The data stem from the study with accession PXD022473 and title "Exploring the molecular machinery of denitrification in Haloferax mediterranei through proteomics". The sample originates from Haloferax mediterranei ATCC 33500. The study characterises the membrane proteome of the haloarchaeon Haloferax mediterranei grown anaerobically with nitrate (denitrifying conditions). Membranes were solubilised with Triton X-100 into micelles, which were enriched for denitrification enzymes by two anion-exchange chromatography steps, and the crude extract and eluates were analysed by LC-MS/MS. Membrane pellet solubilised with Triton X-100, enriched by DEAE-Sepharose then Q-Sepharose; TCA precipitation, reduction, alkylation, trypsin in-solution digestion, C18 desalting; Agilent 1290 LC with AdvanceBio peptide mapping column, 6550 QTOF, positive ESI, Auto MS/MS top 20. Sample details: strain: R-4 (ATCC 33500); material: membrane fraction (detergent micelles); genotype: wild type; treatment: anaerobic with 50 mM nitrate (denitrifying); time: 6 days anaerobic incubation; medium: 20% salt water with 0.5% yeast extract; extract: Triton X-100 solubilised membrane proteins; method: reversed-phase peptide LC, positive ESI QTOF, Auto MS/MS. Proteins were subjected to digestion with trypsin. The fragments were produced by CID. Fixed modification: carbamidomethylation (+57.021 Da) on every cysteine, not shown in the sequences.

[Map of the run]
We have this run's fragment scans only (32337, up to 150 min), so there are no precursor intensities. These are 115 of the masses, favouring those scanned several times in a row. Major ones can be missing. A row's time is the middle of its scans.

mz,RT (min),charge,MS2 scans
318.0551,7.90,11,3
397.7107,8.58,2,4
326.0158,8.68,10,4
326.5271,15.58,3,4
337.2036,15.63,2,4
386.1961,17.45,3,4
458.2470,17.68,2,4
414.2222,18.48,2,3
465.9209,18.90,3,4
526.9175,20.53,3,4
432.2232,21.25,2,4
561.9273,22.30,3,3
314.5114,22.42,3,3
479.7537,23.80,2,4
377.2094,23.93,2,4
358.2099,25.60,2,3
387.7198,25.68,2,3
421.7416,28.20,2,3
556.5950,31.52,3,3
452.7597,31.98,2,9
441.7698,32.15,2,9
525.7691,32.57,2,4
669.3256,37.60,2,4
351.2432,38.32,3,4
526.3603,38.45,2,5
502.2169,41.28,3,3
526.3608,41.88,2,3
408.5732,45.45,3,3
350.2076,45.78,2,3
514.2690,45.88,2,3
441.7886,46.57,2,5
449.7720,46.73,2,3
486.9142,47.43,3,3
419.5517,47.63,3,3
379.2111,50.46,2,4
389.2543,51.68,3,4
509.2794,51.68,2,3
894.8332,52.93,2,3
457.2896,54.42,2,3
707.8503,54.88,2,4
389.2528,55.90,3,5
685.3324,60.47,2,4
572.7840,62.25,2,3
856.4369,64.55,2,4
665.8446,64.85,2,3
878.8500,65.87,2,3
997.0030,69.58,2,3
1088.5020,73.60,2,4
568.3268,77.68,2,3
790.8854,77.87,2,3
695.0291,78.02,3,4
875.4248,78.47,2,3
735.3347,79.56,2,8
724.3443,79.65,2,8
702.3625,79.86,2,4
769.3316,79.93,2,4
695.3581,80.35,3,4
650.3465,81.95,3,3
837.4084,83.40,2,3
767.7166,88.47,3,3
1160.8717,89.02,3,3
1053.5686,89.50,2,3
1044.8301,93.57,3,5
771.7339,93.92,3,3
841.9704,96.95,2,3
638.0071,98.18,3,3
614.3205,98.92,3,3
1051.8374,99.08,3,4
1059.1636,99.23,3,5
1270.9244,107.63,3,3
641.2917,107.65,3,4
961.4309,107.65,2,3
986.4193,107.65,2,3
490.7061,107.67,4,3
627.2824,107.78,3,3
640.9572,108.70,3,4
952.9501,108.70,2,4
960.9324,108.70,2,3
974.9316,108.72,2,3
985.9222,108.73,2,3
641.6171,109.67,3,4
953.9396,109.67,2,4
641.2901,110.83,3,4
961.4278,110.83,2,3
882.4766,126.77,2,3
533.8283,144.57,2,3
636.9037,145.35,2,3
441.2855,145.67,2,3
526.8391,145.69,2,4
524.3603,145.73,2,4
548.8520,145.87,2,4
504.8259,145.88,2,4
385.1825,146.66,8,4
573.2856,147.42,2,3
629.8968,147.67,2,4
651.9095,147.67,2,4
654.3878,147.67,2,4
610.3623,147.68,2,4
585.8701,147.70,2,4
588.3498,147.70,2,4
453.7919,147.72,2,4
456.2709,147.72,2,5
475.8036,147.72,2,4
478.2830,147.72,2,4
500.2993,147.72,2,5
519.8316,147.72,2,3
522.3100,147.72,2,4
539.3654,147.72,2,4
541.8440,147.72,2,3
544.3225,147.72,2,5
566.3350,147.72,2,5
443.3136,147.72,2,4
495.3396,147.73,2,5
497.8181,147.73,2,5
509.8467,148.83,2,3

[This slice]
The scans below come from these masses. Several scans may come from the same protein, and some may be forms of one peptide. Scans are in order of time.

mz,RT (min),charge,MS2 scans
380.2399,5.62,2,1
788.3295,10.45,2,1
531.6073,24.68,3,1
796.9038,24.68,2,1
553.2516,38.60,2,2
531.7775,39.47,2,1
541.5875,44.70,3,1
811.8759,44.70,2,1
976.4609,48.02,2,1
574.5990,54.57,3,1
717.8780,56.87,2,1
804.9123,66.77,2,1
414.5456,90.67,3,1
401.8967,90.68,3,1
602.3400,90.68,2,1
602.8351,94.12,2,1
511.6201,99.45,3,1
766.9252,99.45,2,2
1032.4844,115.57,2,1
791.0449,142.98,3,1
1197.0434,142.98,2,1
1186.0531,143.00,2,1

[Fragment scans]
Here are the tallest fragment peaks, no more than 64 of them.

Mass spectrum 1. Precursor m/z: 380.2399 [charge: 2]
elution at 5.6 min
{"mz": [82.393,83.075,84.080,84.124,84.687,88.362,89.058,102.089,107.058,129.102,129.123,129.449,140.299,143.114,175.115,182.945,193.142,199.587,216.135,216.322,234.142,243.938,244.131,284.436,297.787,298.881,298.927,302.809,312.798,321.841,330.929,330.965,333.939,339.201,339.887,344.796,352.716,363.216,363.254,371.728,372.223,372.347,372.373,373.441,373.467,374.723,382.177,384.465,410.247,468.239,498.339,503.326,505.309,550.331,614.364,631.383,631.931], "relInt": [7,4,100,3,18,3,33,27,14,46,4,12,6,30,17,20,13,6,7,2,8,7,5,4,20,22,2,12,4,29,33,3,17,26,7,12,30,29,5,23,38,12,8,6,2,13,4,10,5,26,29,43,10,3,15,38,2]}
Suggested sequence: KQGLVSK
Confidence: 0.90
Alternatives: -
Explained peaks:
84.080: immonium K-NH3
129.102: y1-H2O
216.135: y2-H2O
234.142: y2
371.728: p-NH3 2+
410.247: b4-NH3
503.326: y5
631.383: y6

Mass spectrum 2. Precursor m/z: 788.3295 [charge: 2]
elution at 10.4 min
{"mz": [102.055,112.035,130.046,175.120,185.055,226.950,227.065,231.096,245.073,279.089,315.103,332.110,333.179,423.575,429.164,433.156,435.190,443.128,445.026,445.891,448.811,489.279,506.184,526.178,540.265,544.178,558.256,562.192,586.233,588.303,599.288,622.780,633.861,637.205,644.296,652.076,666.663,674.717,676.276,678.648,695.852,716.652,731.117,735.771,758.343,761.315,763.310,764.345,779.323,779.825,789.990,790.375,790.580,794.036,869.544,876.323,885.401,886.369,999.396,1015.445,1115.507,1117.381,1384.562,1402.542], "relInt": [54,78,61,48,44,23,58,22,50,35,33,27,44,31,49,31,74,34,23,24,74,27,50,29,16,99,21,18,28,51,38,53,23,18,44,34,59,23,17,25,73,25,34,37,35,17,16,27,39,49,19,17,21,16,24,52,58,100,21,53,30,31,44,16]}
Suggested sequence: [+42.0106]-SDSETEQTGEHASR
Confidence: 0.98
Alternatives: -
Explained peaks:
102.055: a1
175.120: y1
227.065: b2-H2O
245.073: b2
332.110: b3
433.156: internal DSET
544.178: b5-H2O
558.256: y10 2+
562.192: b5
599.288: y5
622.780: y11 2+
779.323: p-H2O 2+
779.825: p-NH3 2+
885.401: y8
1115.507: y10

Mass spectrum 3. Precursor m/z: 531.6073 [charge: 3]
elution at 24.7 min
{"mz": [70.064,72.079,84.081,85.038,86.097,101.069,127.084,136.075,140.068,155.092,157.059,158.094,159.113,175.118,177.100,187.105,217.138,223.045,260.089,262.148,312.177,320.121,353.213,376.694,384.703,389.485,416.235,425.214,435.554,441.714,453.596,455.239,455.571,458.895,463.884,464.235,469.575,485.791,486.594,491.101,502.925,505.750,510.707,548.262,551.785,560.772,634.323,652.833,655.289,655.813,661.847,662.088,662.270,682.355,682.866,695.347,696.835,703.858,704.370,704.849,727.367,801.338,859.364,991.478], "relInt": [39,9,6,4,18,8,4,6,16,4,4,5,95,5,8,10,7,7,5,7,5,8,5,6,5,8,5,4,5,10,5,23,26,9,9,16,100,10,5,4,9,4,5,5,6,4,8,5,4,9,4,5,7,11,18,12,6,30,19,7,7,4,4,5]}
Suggested sequence: unidentified

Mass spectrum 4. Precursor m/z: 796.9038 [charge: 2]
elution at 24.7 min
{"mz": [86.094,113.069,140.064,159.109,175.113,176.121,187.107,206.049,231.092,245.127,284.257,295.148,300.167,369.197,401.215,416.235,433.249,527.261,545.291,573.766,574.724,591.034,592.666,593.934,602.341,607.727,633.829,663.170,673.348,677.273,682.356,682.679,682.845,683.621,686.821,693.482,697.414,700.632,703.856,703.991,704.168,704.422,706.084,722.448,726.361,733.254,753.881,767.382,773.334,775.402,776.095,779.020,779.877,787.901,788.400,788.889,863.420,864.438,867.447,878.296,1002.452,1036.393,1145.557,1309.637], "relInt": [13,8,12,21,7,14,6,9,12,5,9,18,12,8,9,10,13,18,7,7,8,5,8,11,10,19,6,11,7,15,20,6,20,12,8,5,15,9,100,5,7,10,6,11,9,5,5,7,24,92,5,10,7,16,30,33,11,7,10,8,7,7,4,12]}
Suggested sequence: SVPFK[+43.0058]QHNSGVGHR
Confidence: 0.35
Alternatives: -
Explained peaks:
187.107: b2
295.148: y2-NH3
369.197: y3
703.856: y12 2+
726.361: y7
787.901: p-H2O 2+
788.400: p-NH3 2+
863.420: y8
867.447: b7
1145.557: y10-NH3
1309.637: y11

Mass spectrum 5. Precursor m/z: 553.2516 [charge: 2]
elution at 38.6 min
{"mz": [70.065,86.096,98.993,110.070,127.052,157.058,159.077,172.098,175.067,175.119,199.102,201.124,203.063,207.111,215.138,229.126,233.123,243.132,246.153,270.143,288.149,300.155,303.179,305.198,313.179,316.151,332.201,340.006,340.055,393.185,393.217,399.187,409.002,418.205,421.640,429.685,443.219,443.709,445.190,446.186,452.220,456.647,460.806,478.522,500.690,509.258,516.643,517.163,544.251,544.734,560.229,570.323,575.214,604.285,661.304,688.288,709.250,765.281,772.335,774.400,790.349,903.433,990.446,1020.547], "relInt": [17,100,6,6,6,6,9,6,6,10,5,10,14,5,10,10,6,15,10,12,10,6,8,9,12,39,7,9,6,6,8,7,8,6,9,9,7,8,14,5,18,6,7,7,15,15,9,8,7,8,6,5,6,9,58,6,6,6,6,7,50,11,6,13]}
Suggested sequence: SDIEGWDAGR
Confidence: 0.99
Alternatives: -
Explained peaks:
86.096: immonium L/I
175.119: y1
215.138: internal IE-CO
243.132: internal IE
300.155: internal IEG
303.179: y3
316.151: b3
418.205: y4
443.219: y8-H2O 2+
443.709: y8-NH3 2+
445.190: b4
452.220: y8 2+
544.734: p-NH3 2+
604.285: y5
661.304: y6
688.288: b6
772.335: y7-H2O
790.349: y7
903.433: y8

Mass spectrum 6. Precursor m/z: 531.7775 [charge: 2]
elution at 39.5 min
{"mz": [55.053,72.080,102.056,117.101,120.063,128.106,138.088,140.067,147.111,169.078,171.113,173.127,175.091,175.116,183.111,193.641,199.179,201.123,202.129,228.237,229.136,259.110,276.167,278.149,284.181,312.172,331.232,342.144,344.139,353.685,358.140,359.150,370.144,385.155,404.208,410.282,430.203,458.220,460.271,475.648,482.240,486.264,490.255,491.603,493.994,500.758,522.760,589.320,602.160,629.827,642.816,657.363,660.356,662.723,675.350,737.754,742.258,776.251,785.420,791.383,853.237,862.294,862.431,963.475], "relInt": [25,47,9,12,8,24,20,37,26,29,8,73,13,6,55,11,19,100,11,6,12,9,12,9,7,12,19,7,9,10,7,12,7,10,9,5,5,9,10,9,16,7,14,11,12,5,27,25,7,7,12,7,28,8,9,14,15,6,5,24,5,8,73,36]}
Suggested sequence: VTAMAEELAK
Confidence: 0.99
Alternatives: -
Explained peaks:
72.080: immonium V
147.111: y1
173.127: a2
183.111: b2-H2O
201.123: b2
331.232: y3
460.271: y4
482.240: y9 2+
522.760: p-H2O 2+
589.320: y5
660.356: y6
791.383: y7
862.431: y8
963.475: y9

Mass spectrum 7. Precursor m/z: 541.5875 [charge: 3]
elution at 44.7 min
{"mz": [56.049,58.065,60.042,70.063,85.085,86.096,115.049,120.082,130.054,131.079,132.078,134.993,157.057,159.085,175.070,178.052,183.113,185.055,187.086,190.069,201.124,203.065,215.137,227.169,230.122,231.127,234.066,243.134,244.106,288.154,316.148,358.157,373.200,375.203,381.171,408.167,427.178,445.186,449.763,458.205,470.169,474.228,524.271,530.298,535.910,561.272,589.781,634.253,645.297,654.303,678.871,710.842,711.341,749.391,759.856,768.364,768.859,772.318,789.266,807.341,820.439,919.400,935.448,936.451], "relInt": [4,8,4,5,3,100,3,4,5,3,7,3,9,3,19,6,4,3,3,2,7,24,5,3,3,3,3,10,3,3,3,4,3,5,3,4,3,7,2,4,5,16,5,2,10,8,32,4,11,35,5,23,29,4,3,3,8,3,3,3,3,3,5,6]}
Against scan 5, the neutral mass is about 517.25 Da heavier. Shared peaks include scan 5's b3 and b4. Shifted by that mass, divided by the ion's charge: that scan's y3 to 820.439 (y7 here), y4 to 935.448 (y8 here), y8 2+ to 710.842 (y12 2+ here).
Suggested sequence: SDIEGWDAGRYPEK
Confidence: 0.99
Alternatives: -
Explained peaks:
70.063: immonium P
86.096: immonium L/I
175.070: a2
185.055: b2-H2O
203.065: b2
215.137: internal IE-CO
243.134: internal IE
244.106: internal GW
288.154: a3
316.148: b3
358.157: internal DIE
375.203: y6 2+
427.178: b4-H2O
445.186: b4
474.228: y12 3+
535.910: p-NH3 3+
561.272: y9 2+
589.781: y10 2+
645.297: y11-H2O 2+
654.303: y11 2+
710.842: y12 2+
711.341: y12 2+ isotope
749.391: y6
759.856: y13-NH3 2+
768.364: y13 2+
820.439: y7
935.448: y8

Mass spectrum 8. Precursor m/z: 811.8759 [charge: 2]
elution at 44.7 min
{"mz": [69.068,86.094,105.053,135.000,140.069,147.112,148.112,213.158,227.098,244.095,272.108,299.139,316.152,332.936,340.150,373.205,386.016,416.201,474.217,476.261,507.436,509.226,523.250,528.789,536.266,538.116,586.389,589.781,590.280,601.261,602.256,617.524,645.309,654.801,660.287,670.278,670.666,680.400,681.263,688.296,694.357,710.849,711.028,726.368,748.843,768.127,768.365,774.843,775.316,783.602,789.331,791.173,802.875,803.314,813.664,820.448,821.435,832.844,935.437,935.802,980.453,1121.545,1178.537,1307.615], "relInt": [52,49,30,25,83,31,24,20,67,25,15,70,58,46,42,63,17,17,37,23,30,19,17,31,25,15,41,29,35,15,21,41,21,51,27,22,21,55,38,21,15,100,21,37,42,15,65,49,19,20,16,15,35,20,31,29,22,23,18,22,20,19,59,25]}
Same neutral mass as scan 7, at another charge and at about the same time. The peaks in common include scan 7's b3, y10 2+, y12 2+ and y13 2+.
Suggested sequence: SDIEGWDAGRYPEK
Confidence: 0.99
Alternatives: -
Explained peaks:
86.094: immonium L/I
147.112: y1
244.095: internal DAG
316.152: b3
373.205: y3
536.266: y4
589.781: y10 2+
590.280: y10 2+ isotope
645.309: y11-H2O 2+
670.278: b6-H2O
688.296: b6
710.849: y12 2+
768.365: y13 2+
802.875: p-H2O 2+
803.314: b7
1121.545: y9
1178.537: y10
1307.615: y11

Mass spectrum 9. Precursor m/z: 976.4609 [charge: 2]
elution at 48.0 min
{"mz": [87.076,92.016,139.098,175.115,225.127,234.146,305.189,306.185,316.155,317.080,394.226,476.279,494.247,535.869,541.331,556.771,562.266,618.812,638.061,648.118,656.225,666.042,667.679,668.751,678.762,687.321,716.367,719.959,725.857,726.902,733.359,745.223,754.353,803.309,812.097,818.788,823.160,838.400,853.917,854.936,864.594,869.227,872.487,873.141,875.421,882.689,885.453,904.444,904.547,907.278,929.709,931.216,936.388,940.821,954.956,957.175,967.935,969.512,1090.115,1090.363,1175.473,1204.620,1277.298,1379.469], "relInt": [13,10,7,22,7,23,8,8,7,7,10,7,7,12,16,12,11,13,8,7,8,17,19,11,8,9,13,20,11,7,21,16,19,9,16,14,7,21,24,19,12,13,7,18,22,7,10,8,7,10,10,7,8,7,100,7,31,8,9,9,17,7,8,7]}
Suggested sequence: SDIEGWDAGRYPEK[+43.0058]ASK
Confidence: 0.25
Alternatives: SDIEGWDAGRYPEKASK[+43.0058] (0.05)
These differ only in where the modification sits.
Explained peaks (best match):
234.146: y2
316.155: b3
476.279: y4
725.857: y12 2+
754.353: y13 2+
803.309: b7
875.421: y15 2+
967.935: p-NH3 2+

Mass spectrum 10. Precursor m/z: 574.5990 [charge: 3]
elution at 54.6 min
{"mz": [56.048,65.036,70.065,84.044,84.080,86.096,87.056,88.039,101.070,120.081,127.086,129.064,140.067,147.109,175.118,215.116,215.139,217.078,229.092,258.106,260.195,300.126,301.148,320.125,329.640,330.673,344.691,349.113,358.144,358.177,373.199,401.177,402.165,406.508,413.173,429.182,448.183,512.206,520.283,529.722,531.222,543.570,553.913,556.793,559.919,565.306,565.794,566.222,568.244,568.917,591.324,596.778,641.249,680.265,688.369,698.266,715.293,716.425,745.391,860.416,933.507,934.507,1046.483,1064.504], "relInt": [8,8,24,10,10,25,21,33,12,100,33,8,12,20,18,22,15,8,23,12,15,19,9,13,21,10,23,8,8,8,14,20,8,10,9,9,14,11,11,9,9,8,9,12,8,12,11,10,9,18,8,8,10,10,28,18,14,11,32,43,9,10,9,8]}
Suggested sequence: NNATEQGFDGPAMEIK
Confidence: 0.99
Alternatives: -
Explained peaks:
70.065: immonium P
84.044: immonium E-H2O
84.080: immonium K-NH3
86.096: immonium L/I
87.056: a1
88.039: immonium D
101.070: immonium Q
120.081: immonium F
229.092: b2
258.106: internal EQ
260.195: y2
300.126: b3
320.125: internal GFD
344.691: y6 2+
373.199: y7 2+
401.177: b4
429.182: internal PAME
448.183: internal QGFD
512.206: b5-H2O
520.283: y4
568.917: p-NH3 3+
591.324: y5
596.778: y11 2+
641.249: b6-NH3
688.369: y6
698.266: b7-NH3
715.293: b7
745.391: y7
860.416: y8
1046.483: y10-H2O
1064.504: y10

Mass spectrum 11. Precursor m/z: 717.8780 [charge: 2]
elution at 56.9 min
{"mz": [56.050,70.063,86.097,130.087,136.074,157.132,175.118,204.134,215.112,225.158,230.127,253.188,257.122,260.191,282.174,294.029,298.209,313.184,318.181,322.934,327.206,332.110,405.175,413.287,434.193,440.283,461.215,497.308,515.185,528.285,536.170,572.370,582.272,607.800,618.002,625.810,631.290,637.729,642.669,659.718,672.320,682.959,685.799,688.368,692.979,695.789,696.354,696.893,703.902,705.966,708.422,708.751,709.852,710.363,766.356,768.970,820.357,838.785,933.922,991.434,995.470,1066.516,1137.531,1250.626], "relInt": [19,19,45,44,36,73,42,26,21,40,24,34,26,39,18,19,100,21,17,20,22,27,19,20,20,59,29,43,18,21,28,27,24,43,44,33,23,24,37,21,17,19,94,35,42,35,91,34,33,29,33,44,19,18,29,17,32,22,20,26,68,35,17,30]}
Suggested sequence: AILAAGYSDEAVVR
Confidence: 0.90
Alternatives: -
Explained peaks:
86.097: immonium L/I
136.074: immonium Y
157.132: a2
175.118: y1
298.209: b3
313.184: internal LAAG
440.283: b5
461.215: y8-NH3 2+
497.308: b6
625.810: y12 2+
688.368: y6
995.470: y9
1066.516: y10
1137.531: y11
1250.626: y12

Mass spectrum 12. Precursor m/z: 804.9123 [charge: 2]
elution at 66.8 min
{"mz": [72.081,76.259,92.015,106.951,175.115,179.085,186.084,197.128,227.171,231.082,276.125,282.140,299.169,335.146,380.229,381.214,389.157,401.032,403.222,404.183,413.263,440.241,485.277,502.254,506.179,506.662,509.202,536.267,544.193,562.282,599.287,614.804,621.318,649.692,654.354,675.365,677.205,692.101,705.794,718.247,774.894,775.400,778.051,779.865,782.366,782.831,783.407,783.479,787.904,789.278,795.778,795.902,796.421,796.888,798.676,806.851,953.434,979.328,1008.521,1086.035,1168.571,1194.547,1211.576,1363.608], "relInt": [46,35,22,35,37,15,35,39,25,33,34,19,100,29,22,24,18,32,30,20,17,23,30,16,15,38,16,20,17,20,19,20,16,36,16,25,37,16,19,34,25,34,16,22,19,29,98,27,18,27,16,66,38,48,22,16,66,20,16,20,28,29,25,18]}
Suggested sequence: QGLVSK[+43.0058]YDINLCR
Confidence: 0.90
Alternatives: -
Explained peaks:
72.081: immonium V
175.115: y1
186.084: b2
282.140: b3-NH3
299.169: b3
335.146: y2
380.229: b4-H2O
381.214: b4-NH3
485.277: b5
562.282: y4
675.365: y5
795.902: p-H2O 2+
953.434: y7
1194.547: y9-NH3
1211.576: y9

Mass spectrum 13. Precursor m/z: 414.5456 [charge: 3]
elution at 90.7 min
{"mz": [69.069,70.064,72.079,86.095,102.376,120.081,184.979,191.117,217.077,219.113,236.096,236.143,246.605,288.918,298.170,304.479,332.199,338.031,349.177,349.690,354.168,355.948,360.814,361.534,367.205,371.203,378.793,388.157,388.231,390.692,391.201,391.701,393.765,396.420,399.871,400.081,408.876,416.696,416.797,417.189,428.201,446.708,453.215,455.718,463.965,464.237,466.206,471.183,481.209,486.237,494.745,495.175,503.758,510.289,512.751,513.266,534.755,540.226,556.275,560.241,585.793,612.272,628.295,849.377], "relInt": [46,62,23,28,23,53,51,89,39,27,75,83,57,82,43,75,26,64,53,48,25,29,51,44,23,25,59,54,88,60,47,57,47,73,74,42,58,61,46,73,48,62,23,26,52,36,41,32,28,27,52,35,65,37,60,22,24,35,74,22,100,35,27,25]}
Suggested sequence: AFLELLENVR plus a calcium ion in place of two protons (+37.947 Da), site not determined
Confidence: 0.90
Alternatives: -
Explained peaks:
72.079: immonium V
86.095: immonium L/I
120.081: immonium F
191.117: a2
219.113: b2
332.199: b3
371.203: y3-NH3
388.231: y3
391.201: y6 2+
408.876: p-NH3 3+
446.708: y7-H2O 2+
455.718: y7 2+
503.758: y8-NH3 2+
585.793: y9 2+

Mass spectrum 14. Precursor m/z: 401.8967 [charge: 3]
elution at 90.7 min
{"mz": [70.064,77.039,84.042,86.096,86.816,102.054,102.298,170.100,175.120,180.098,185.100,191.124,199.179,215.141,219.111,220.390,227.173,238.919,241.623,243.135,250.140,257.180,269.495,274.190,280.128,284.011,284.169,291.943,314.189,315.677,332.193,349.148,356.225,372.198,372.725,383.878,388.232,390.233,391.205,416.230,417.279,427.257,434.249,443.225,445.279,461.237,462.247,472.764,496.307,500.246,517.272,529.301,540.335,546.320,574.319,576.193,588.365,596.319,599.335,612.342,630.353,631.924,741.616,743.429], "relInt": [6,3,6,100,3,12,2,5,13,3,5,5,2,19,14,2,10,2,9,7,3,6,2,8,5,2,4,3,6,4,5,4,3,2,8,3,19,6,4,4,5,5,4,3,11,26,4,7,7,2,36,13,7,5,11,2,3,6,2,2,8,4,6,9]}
Relative to scan 13, the neutral mass is about 37.95 Da lighter. Shared peaks include that scan's b2, b3 and y3.
Suggested sequence: AFLELLENVR
Confidence: 0.99
Alternatives: -
Explained peaks:
86.096: immonium L/I
102.054: immonium E
175.120: y1
199.179: internal LL-CO
219.111: b2
227.173: internal LL
274.190: y2
314.189: b3-H2O
315.677: y5 2+
332.193: b3
388.232: y3
443.225: b4-H2O
461.237: b4
500.246: y4-NH3
517.272: y4
574.319: b5
612.342: y5-H2O
630.353: y5
743.429: y6

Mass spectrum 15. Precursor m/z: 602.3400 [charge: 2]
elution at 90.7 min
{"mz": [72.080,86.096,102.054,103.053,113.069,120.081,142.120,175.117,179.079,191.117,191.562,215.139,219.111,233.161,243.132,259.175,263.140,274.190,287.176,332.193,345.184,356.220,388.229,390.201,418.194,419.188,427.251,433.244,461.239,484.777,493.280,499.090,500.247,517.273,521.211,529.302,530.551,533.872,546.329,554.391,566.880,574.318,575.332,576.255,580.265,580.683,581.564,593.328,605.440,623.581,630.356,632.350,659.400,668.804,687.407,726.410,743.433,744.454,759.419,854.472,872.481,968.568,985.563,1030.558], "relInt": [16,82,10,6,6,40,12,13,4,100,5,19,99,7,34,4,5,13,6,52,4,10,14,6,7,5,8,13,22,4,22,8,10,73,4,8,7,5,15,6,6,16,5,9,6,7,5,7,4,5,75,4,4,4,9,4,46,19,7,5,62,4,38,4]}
Same neutral mass as scan 14, in a different charge state and at about the same time. The peaks in common include that scan's b4, b5, y1, y2, y3, y4, y5 and y6.
Suggested sequence: AFLELLENVR
Confidence: 0.99
Alternatives: -
Explained peaks:
72.080: immonium V
86.096: immonium L/I
102.054: immonium E
120.081: immonium F
175.117: y1
191.117: a2
215.139: internal LE-CO
219.111: b2
243.132: internal LE
274.190: y2
332.193: b3
356.220: internal LEL
388.229: y3
390.201: internal FLE
433.244: a4
461.239: b4
484.777: y8-NH3 2+
493.280: y8 2+
500.247: y4-NH3
517.273: y4
546.329: a5
574.318: b5
593.328: p-H2O 2+
630.356: y5
687.407: b6
726.410: y6-NH3
743.433: y6
854.472: y7-H2O
872.481: y7
985.563: y8

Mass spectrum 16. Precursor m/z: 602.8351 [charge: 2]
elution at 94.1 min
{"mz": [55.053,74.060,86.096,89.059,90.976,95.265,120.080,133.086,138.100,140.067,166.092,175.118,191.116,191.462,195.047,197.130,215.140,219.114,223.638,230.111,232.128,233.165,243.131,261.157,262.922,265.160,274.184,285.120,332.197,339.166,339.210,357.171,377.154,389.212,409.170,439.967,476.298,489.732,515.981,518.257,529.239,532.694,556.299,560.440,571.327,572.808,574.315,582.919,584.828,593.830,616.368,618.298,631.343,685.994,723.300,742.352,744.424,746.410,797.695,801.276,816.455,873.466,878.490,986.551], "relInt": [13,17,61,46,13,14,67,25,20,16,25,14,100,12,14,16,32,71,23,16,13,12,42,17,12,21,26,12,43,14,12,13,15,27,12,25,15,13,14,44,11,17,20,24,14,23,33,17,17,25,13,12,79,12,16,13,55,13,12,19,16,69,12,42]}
Against scan 14, this peptide measures about 0.99 Da heavier. The peaks in common include scan 14's b2, b3, b5, y1 and y2. Shifted by that mass: scan 14's y3 to 389.212, y4 to 518.257, y5 to 631.343, y6 to 744.424.
Suggested sequence: AFLELLEN[+0.9840]VR
Confidence: 0.98
Alternatives: -
Explained peaks:
86.096: immonium L/I
120.080: immonium F
175.118: y1
191.116: a2
219.114: b2
233.165: internal FL-CO
261.157: internal FL
274.184: y2
332.197: b3
389.212: y3
518.257: y4
574.315: b5
593.830: p-H2O 2+
631.343: y5
744.424: y6
816.455: b7
873.466: y7
986.551: y8

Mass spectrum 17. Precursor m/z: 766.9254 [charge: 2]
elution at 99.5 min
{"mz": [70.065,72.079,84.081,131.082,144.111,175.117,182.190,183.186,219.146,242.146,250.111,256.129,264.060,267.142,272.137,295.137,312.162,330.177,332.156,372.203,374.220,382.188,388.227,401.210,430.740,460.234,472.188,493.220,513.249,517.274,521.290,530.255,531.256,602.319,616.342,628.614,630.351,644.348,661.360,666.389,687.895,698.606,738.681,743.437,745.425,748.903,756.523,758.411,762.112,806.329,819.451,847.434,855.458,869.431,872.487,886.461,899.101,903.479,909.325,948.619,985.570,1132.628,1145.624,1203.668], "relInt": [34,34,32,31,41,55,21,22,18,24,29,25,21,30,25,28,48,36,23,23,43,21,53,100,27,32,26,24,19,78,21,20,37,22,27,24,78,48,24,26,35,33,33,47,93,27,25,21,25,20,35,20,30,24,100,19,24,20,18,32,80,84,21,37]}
Suggested sequence: ASK[+43.0058]AFLELLENVR
Confidence: 0.45
Alternatives: [+43.0058]-ASKAFLELLENVR (0.45)
These differ only in where the modification sits.
Explained peaks (best match):
72.079: immonium V
131.082: a2
175.117: y1
312.162: b3-H2O
330.177: b3
388.227: y3
401.210: b4
517.274: y4
531.256: b5-NH3
630.351: y5
644.348: b6-NH3
661.360: b6
687.895: y11 2+
743.437: y6
758.411: p-NH3 2+
855.458: y7-NH3
872.487: y7
886.461: b8-NH3
903.479: b8
985.570: y8
1132.628: y9
1145.624: b10
1203.668: y10

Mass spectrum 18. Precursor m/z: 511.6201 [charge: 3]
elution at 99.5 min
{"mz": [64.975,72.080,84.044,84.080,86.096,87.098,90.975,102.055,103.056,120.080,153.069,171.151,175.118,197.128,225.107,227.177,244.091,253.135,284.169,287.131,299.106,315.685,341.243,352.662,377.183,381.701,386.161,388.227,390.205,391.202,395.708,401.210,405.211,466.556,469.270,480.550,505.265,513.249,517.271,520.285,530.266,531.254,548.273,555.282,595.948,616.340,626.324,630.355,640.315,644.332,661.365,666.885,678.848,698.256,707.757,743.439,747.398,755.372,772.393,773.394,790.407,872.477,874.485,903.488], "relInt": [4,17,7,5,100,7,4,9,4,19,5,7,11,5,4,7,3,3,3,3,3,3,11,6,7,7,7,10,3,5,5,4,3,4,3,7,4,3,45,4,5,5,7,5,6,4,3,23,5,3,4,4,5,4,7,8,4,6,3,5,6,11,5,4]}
Relative to scan 14, this peptide measures about 329.17 Da heavier. The peaks in common include that scan's y1, y3, y4, y5, y5 2+ and y6. Shifted by that mass: scan 14's b2 to 548.273 (b5 here), b3 to 661.365 (b6 here), b4 to 790.407 (b7 here), b5 to 903.488 (b8 here).
Suggested sequence: [+43.0058]-ASKAFLELLENVR
Confidence: 0.65
Alternatives: ASK[+43.0058]AFLELLENVR (0.15)
These differ only in where the modification sits.
Explained peaks (best match):
72.080: immonium V
84.044: immonium E-H2O
84.080: immonium K-NH3
86.096: immonium L/I
87.098: immonium L/I isotope
102.055: immonium E
120.080: immonium F
175.118: y1
244.091: internal EN
315.685: y5 2+
388.227: y3
395.708: b7 2+
401.210: b4
517.271: y4
520.285: a5
530.266: b5-H2O
531.254: b5-NH3
548.273: b5
630.355: y5
644.332: b6-NH3
661.365: b6
743.439: y6
772.393: b7-H2O
773.394: b7-NH3
790.407: b7
872.477: y7
903.488: b8

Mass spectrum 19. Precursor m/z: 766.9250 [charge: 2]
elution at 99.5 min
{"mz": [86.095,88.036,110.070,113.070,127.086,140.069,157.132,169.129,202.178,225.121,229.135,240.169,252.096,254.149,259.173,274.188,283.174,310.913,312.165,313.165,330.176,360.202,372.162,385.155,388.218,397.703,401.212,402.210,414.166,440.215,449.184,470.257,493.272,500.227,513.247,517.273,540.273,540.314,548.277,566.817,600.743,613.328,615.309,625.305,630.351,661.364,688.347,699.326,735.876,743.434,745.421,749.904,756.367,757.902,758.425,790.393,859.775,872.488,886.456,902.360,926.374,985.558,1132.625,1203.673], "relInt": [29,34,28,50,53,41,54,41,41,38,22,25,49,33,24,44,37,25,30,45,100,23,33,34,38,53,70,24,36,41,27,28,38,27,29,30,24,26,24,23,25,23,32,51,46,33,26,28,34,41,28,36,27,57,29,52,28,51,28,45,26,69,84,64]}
Relative to scan 14, this peptide measures about 329.17 Da heavier. Recurring here: that scan's y2, y4, y5 and y6. Moved by the same mass: that scan's b2 to 548.277 (b5 here), b3 to 661.364 (b6 here), b4 to 790.393 (b7 here).
Suggested sequence: ASK[+43.0058]AFLELLENVR
Confidence: 0.55
Alternatives: [+43.0058]-ASKAFLELLENVR (0.35)
These differ only in where the modification sits.
Explained peaks (best match):
86.095: immonium L/I
274.188: y2
312.165: b3-H2O
330.176: b3
401.212: b4
470.257: internal LLEN
517.273: y4
548.277: b5
566.817: y9 2+
613.328: y5-NH3
630.351: y5
661.364: b6
743.434: y6
757.902: p-H2O 2+
758.425: p-NH3 2+
790.393: b7
872.488: y7
886.456: b8-NH3
985.558: y8
1132.625: y9
1203.673: y10

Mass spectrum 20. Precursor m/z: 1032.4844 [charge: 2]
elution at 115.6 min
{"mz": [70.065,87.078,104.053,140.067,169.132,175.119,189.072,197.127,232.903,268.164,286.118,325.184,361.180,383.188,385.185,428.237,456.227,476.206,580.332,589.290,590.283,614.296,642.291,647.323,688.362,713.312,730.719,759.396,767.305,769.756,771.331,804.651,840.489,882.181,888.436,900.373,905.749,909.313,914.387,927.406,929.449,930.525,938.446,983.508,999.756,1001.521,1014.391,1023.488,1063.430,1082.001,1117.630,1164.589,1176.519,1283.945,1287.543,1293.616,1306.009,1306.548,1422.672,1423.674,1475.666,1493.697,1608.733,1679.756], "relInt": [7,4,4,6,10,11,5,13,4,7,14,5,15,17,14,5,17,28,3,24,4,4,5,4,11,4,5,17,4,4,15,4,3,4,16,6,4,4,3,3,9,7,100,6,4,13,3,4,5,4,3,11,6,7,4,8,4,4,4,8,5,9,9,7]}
Suggested sequence: GMPVADAEEYLEAVIDGER
Confidence: 0.99
Alternatives: -
Explained peaks:
70.065: immonium P
104.053: immonium M
169.132: internal PV-CO
175.119: y1
189.072: b2
197.127: internal PV
268.164: internal PVA
286.118: b3
361.180: y3
383.188: internal PVAD
385.185: b4
456.227: b5
476.206: y4
589.290: y5
614.296: a7
642.291: b7
647.323: y11 2+
688.362: y6
759.396: y7
771.331: b8
888.436: y8
900.373: b9
929.449: y17-H2O 2+
938.446: y17 2+
983.508: y9-H2O
1001.521: y9
1023.488: p-H2O 2+
1063.430: b10
1164.589: y10
1176.519: b11
1287.543: b12-H2O
1293.616: y11
1422.672: y12
1475.666: b14
1493.697: y13
1608.733: y14
1679.756: y15

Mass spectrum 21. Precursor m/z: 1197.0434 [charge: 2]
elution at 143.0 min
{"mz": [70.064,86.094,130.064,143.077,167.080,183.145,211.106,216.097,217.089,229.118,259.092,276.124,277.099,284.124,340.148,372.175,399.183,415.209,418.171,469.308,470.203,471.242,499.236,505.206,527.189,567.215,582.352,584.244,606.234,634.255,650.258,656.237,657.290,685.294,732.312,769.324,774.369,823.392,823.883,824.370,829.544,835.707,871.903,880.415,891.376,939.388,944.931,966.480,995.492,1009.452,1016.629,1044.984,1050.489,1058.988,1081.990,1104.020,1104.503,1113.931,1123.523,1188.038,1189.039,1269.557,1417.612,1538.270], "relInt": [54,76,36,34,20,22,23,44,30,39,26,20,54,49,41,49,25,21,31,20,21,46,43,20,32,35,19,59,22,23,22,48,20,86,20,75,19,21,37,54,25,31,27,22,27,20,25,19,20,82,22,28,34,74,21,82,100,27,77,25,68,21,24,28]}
Suggested sequence: ADPWNTPICDVELIIEEVEE and a sodium ion in place of a proton (+21.982 Da), position not fixed by the fragments
Confidence: 0.90
Alternatives: -
Explained peaks:
70.064: immonium P
86.094: immonium L/I
259.092: y2-H2O
277.099: y2
284.124: b3
470.203: b4
567.215: b5-NH3
584.244: b5
656.237: y5
685.294: b6
769.324: y6
995.492: y8
1188.038: p-H2O 2+
1269.557: b11

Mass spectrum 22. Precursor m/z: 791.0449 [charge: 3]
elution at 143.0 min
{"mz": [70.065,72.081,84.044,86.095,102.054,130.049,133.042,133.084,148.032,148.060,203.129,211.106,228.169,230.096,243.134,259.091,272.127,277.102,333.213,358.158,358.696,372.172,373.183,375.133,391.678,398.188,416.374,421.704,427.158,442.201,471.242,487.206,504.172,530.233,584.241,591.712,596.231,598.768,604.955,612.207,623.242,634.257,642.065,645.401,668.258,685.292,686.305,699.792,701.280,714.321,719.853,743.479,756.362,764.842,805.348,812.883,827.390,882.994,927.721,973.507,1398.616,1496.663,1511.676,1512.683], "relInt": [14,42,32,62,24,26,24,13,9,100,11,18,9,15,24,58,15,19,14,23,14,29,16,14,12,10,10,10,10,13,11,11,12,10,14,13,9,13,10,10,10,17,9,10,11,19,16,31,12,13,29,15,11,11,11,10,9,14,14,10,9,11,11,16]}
Compared with scan 21, this peptide measures about 21.96 Da lighter. Shared peaks include scan 21's b5, b6 and y2.
Suggested sequence: ADPWNTPICDVELIIEEVEE
Confidence: 0.90
Alternatives: -
Explained peaks:
70.065: immonium P
72.081: immonium V
84.044: immonium E-H2O
86.095: immonium L/I
102.054: immonium E
130.049: y1-H2O
133.042: immonium C(cam)
148.060: y1
259.091: y2-H2O
277.102: y2
358.158: y3-H2O
375.133: internal CDV
471.242: internal IEEV
487.206: y4-H2O
504.172: internal CDVE
584.241: b5
634.257: y5
668.258: b6-NH3
685.292: b6
973.507: y8
1511.676: b13
1512.683: b13 isotope

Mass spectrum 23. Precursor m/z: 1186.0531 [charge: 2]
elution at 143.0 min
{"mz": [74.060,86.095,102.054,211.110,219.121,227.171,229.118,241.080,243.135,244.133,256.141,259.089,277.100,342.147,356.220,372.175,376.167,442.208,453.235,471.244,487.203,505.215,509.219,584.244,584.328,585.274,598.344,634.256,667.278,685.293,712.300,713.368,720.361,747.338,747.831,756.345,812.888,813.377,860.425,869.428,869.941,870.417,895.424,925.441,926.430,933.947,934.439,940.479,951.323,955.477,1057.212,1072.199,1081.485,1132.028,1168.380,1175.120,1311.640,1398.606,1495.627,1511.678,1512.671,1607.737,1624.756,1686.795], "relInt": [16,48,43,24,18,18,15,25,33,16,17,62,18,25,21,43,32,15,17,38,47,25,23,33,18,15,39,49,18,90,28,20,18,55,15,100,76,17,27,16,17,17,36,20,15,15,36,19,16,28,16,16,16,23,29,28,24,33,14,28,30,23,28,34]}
Same neutral mass as scan 22, at another charge and at about the same time. Recurring here: that scan's b5, b6, b13, y2 and y5.
Suggested sequence: ADPWNTPICDVELIIEEVEE
Confidence: 0.99
Alternatives: -
Explained peaks:
74.060: immonium T
86.095: immonium L/I
102.054: immonium E
259.089: y2-H2O
277.100: y2
372.175: internal IEE
376.167: y3
471.244: internal IEEV
487.203: y4-H2O
505.215: y4
584.244: b5
634.256: y5
667.278: b6-H2O
685.293: b6
747.338: y6
860.425: y7
895.424: b8
1398.606: b12
1511.678: b13
1512.671: b13 isotope
1607.737: b14-NH3
1624.756: b14
1686.795: y14

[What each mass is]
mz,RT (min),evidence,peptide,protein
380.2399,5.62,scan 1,KQGLVSK,rps14P
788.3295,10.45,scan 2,[+42.0106]-SDSETEQTGEHASR,rps14P
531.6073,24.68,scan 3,unlabelled,-
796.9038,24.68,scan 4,SVPFK[+43.0058]QHNSGVGHR (only a guess),"rpl22P, if the peptide is right"
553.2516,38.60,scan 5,SDIEGWDAGR,rpl22P
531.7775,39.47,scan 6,VTAMAEELAK,aroA
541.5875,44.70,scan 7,SDIEGWDAGRYPEK,rpl22P
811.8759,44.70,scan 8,SDIEGWDAGRYPEK,rpl22P
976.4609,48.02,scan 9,SDIEGWDAGRYPEK[+43.0058]ASK (only a guess),"rpl22P, if the peptide is right"
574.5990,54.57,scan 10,NNATEQGFDGPAMEIK,rpl22P
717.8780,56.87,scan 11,AILAAGYSDEAVVR,aroA
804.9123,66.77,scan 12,QGLVSK[+43.0058]YDINLCR,rps14P
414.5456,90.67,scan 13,"AFLELLENVR and a calcium ion in place of two protons (+37.947 Da), position not fixed by the fragments",rpl22P
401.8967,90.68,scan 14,AFLELLENVR,rpl22P
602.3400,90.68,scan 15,AFLELLENVR,rpl22P
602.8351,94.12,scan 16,AFLELLEN[+0.9840]VR,rpl22P
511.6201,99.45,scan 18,[+43.0058]-ASKAFLELLENVR (uncertain),"rpl22P, if the peptide is right"
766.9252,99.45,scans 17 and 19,ASK[+43.0058]AFLELLENVR (site uncertain),rpl22P
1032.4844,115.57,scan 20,GMPVADAEEYLEAVIDGER,rpl22P
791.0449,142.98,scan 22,ADPWNTPICDVELIIEEVEE,rpl22P
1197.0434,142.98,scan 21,"ADPWNTPICDVELIIEEVEE, carrying a sodium ion in place of a proton (+21.982 Da) at an undetermined site",rpl22P
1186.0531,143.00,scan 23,ADPWNTPICDVELIIEEVEE,rpl22P

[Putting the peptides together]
- Scans 1, 2 and 12: 3 peptides of Small ribosomal subunit protein uS14 (rps14P, I3R7P5). These scans cover residues 2-15 and 29-42 of its 58 residues.
- Scans 5, 7, 8, 10, 13, 14, 15, 16, 17, 19, 20, 21, 22 and 23: 7 peptides of Large ribosomal subunit protein uL22 (rpl22P, I3R7Q4). These scans cover residues 38-56, 71-113 and 134-153 of its 153 residues. Scans 4, 9 and 18 may belong here too.
- Scans 6 and 11: 2 peptides of 3-phosphoshikimate 1-carboxyvinyltransferase (aroA, I3R4C5). These scans cover residues 26-39 and 343-352 of its 430 residues.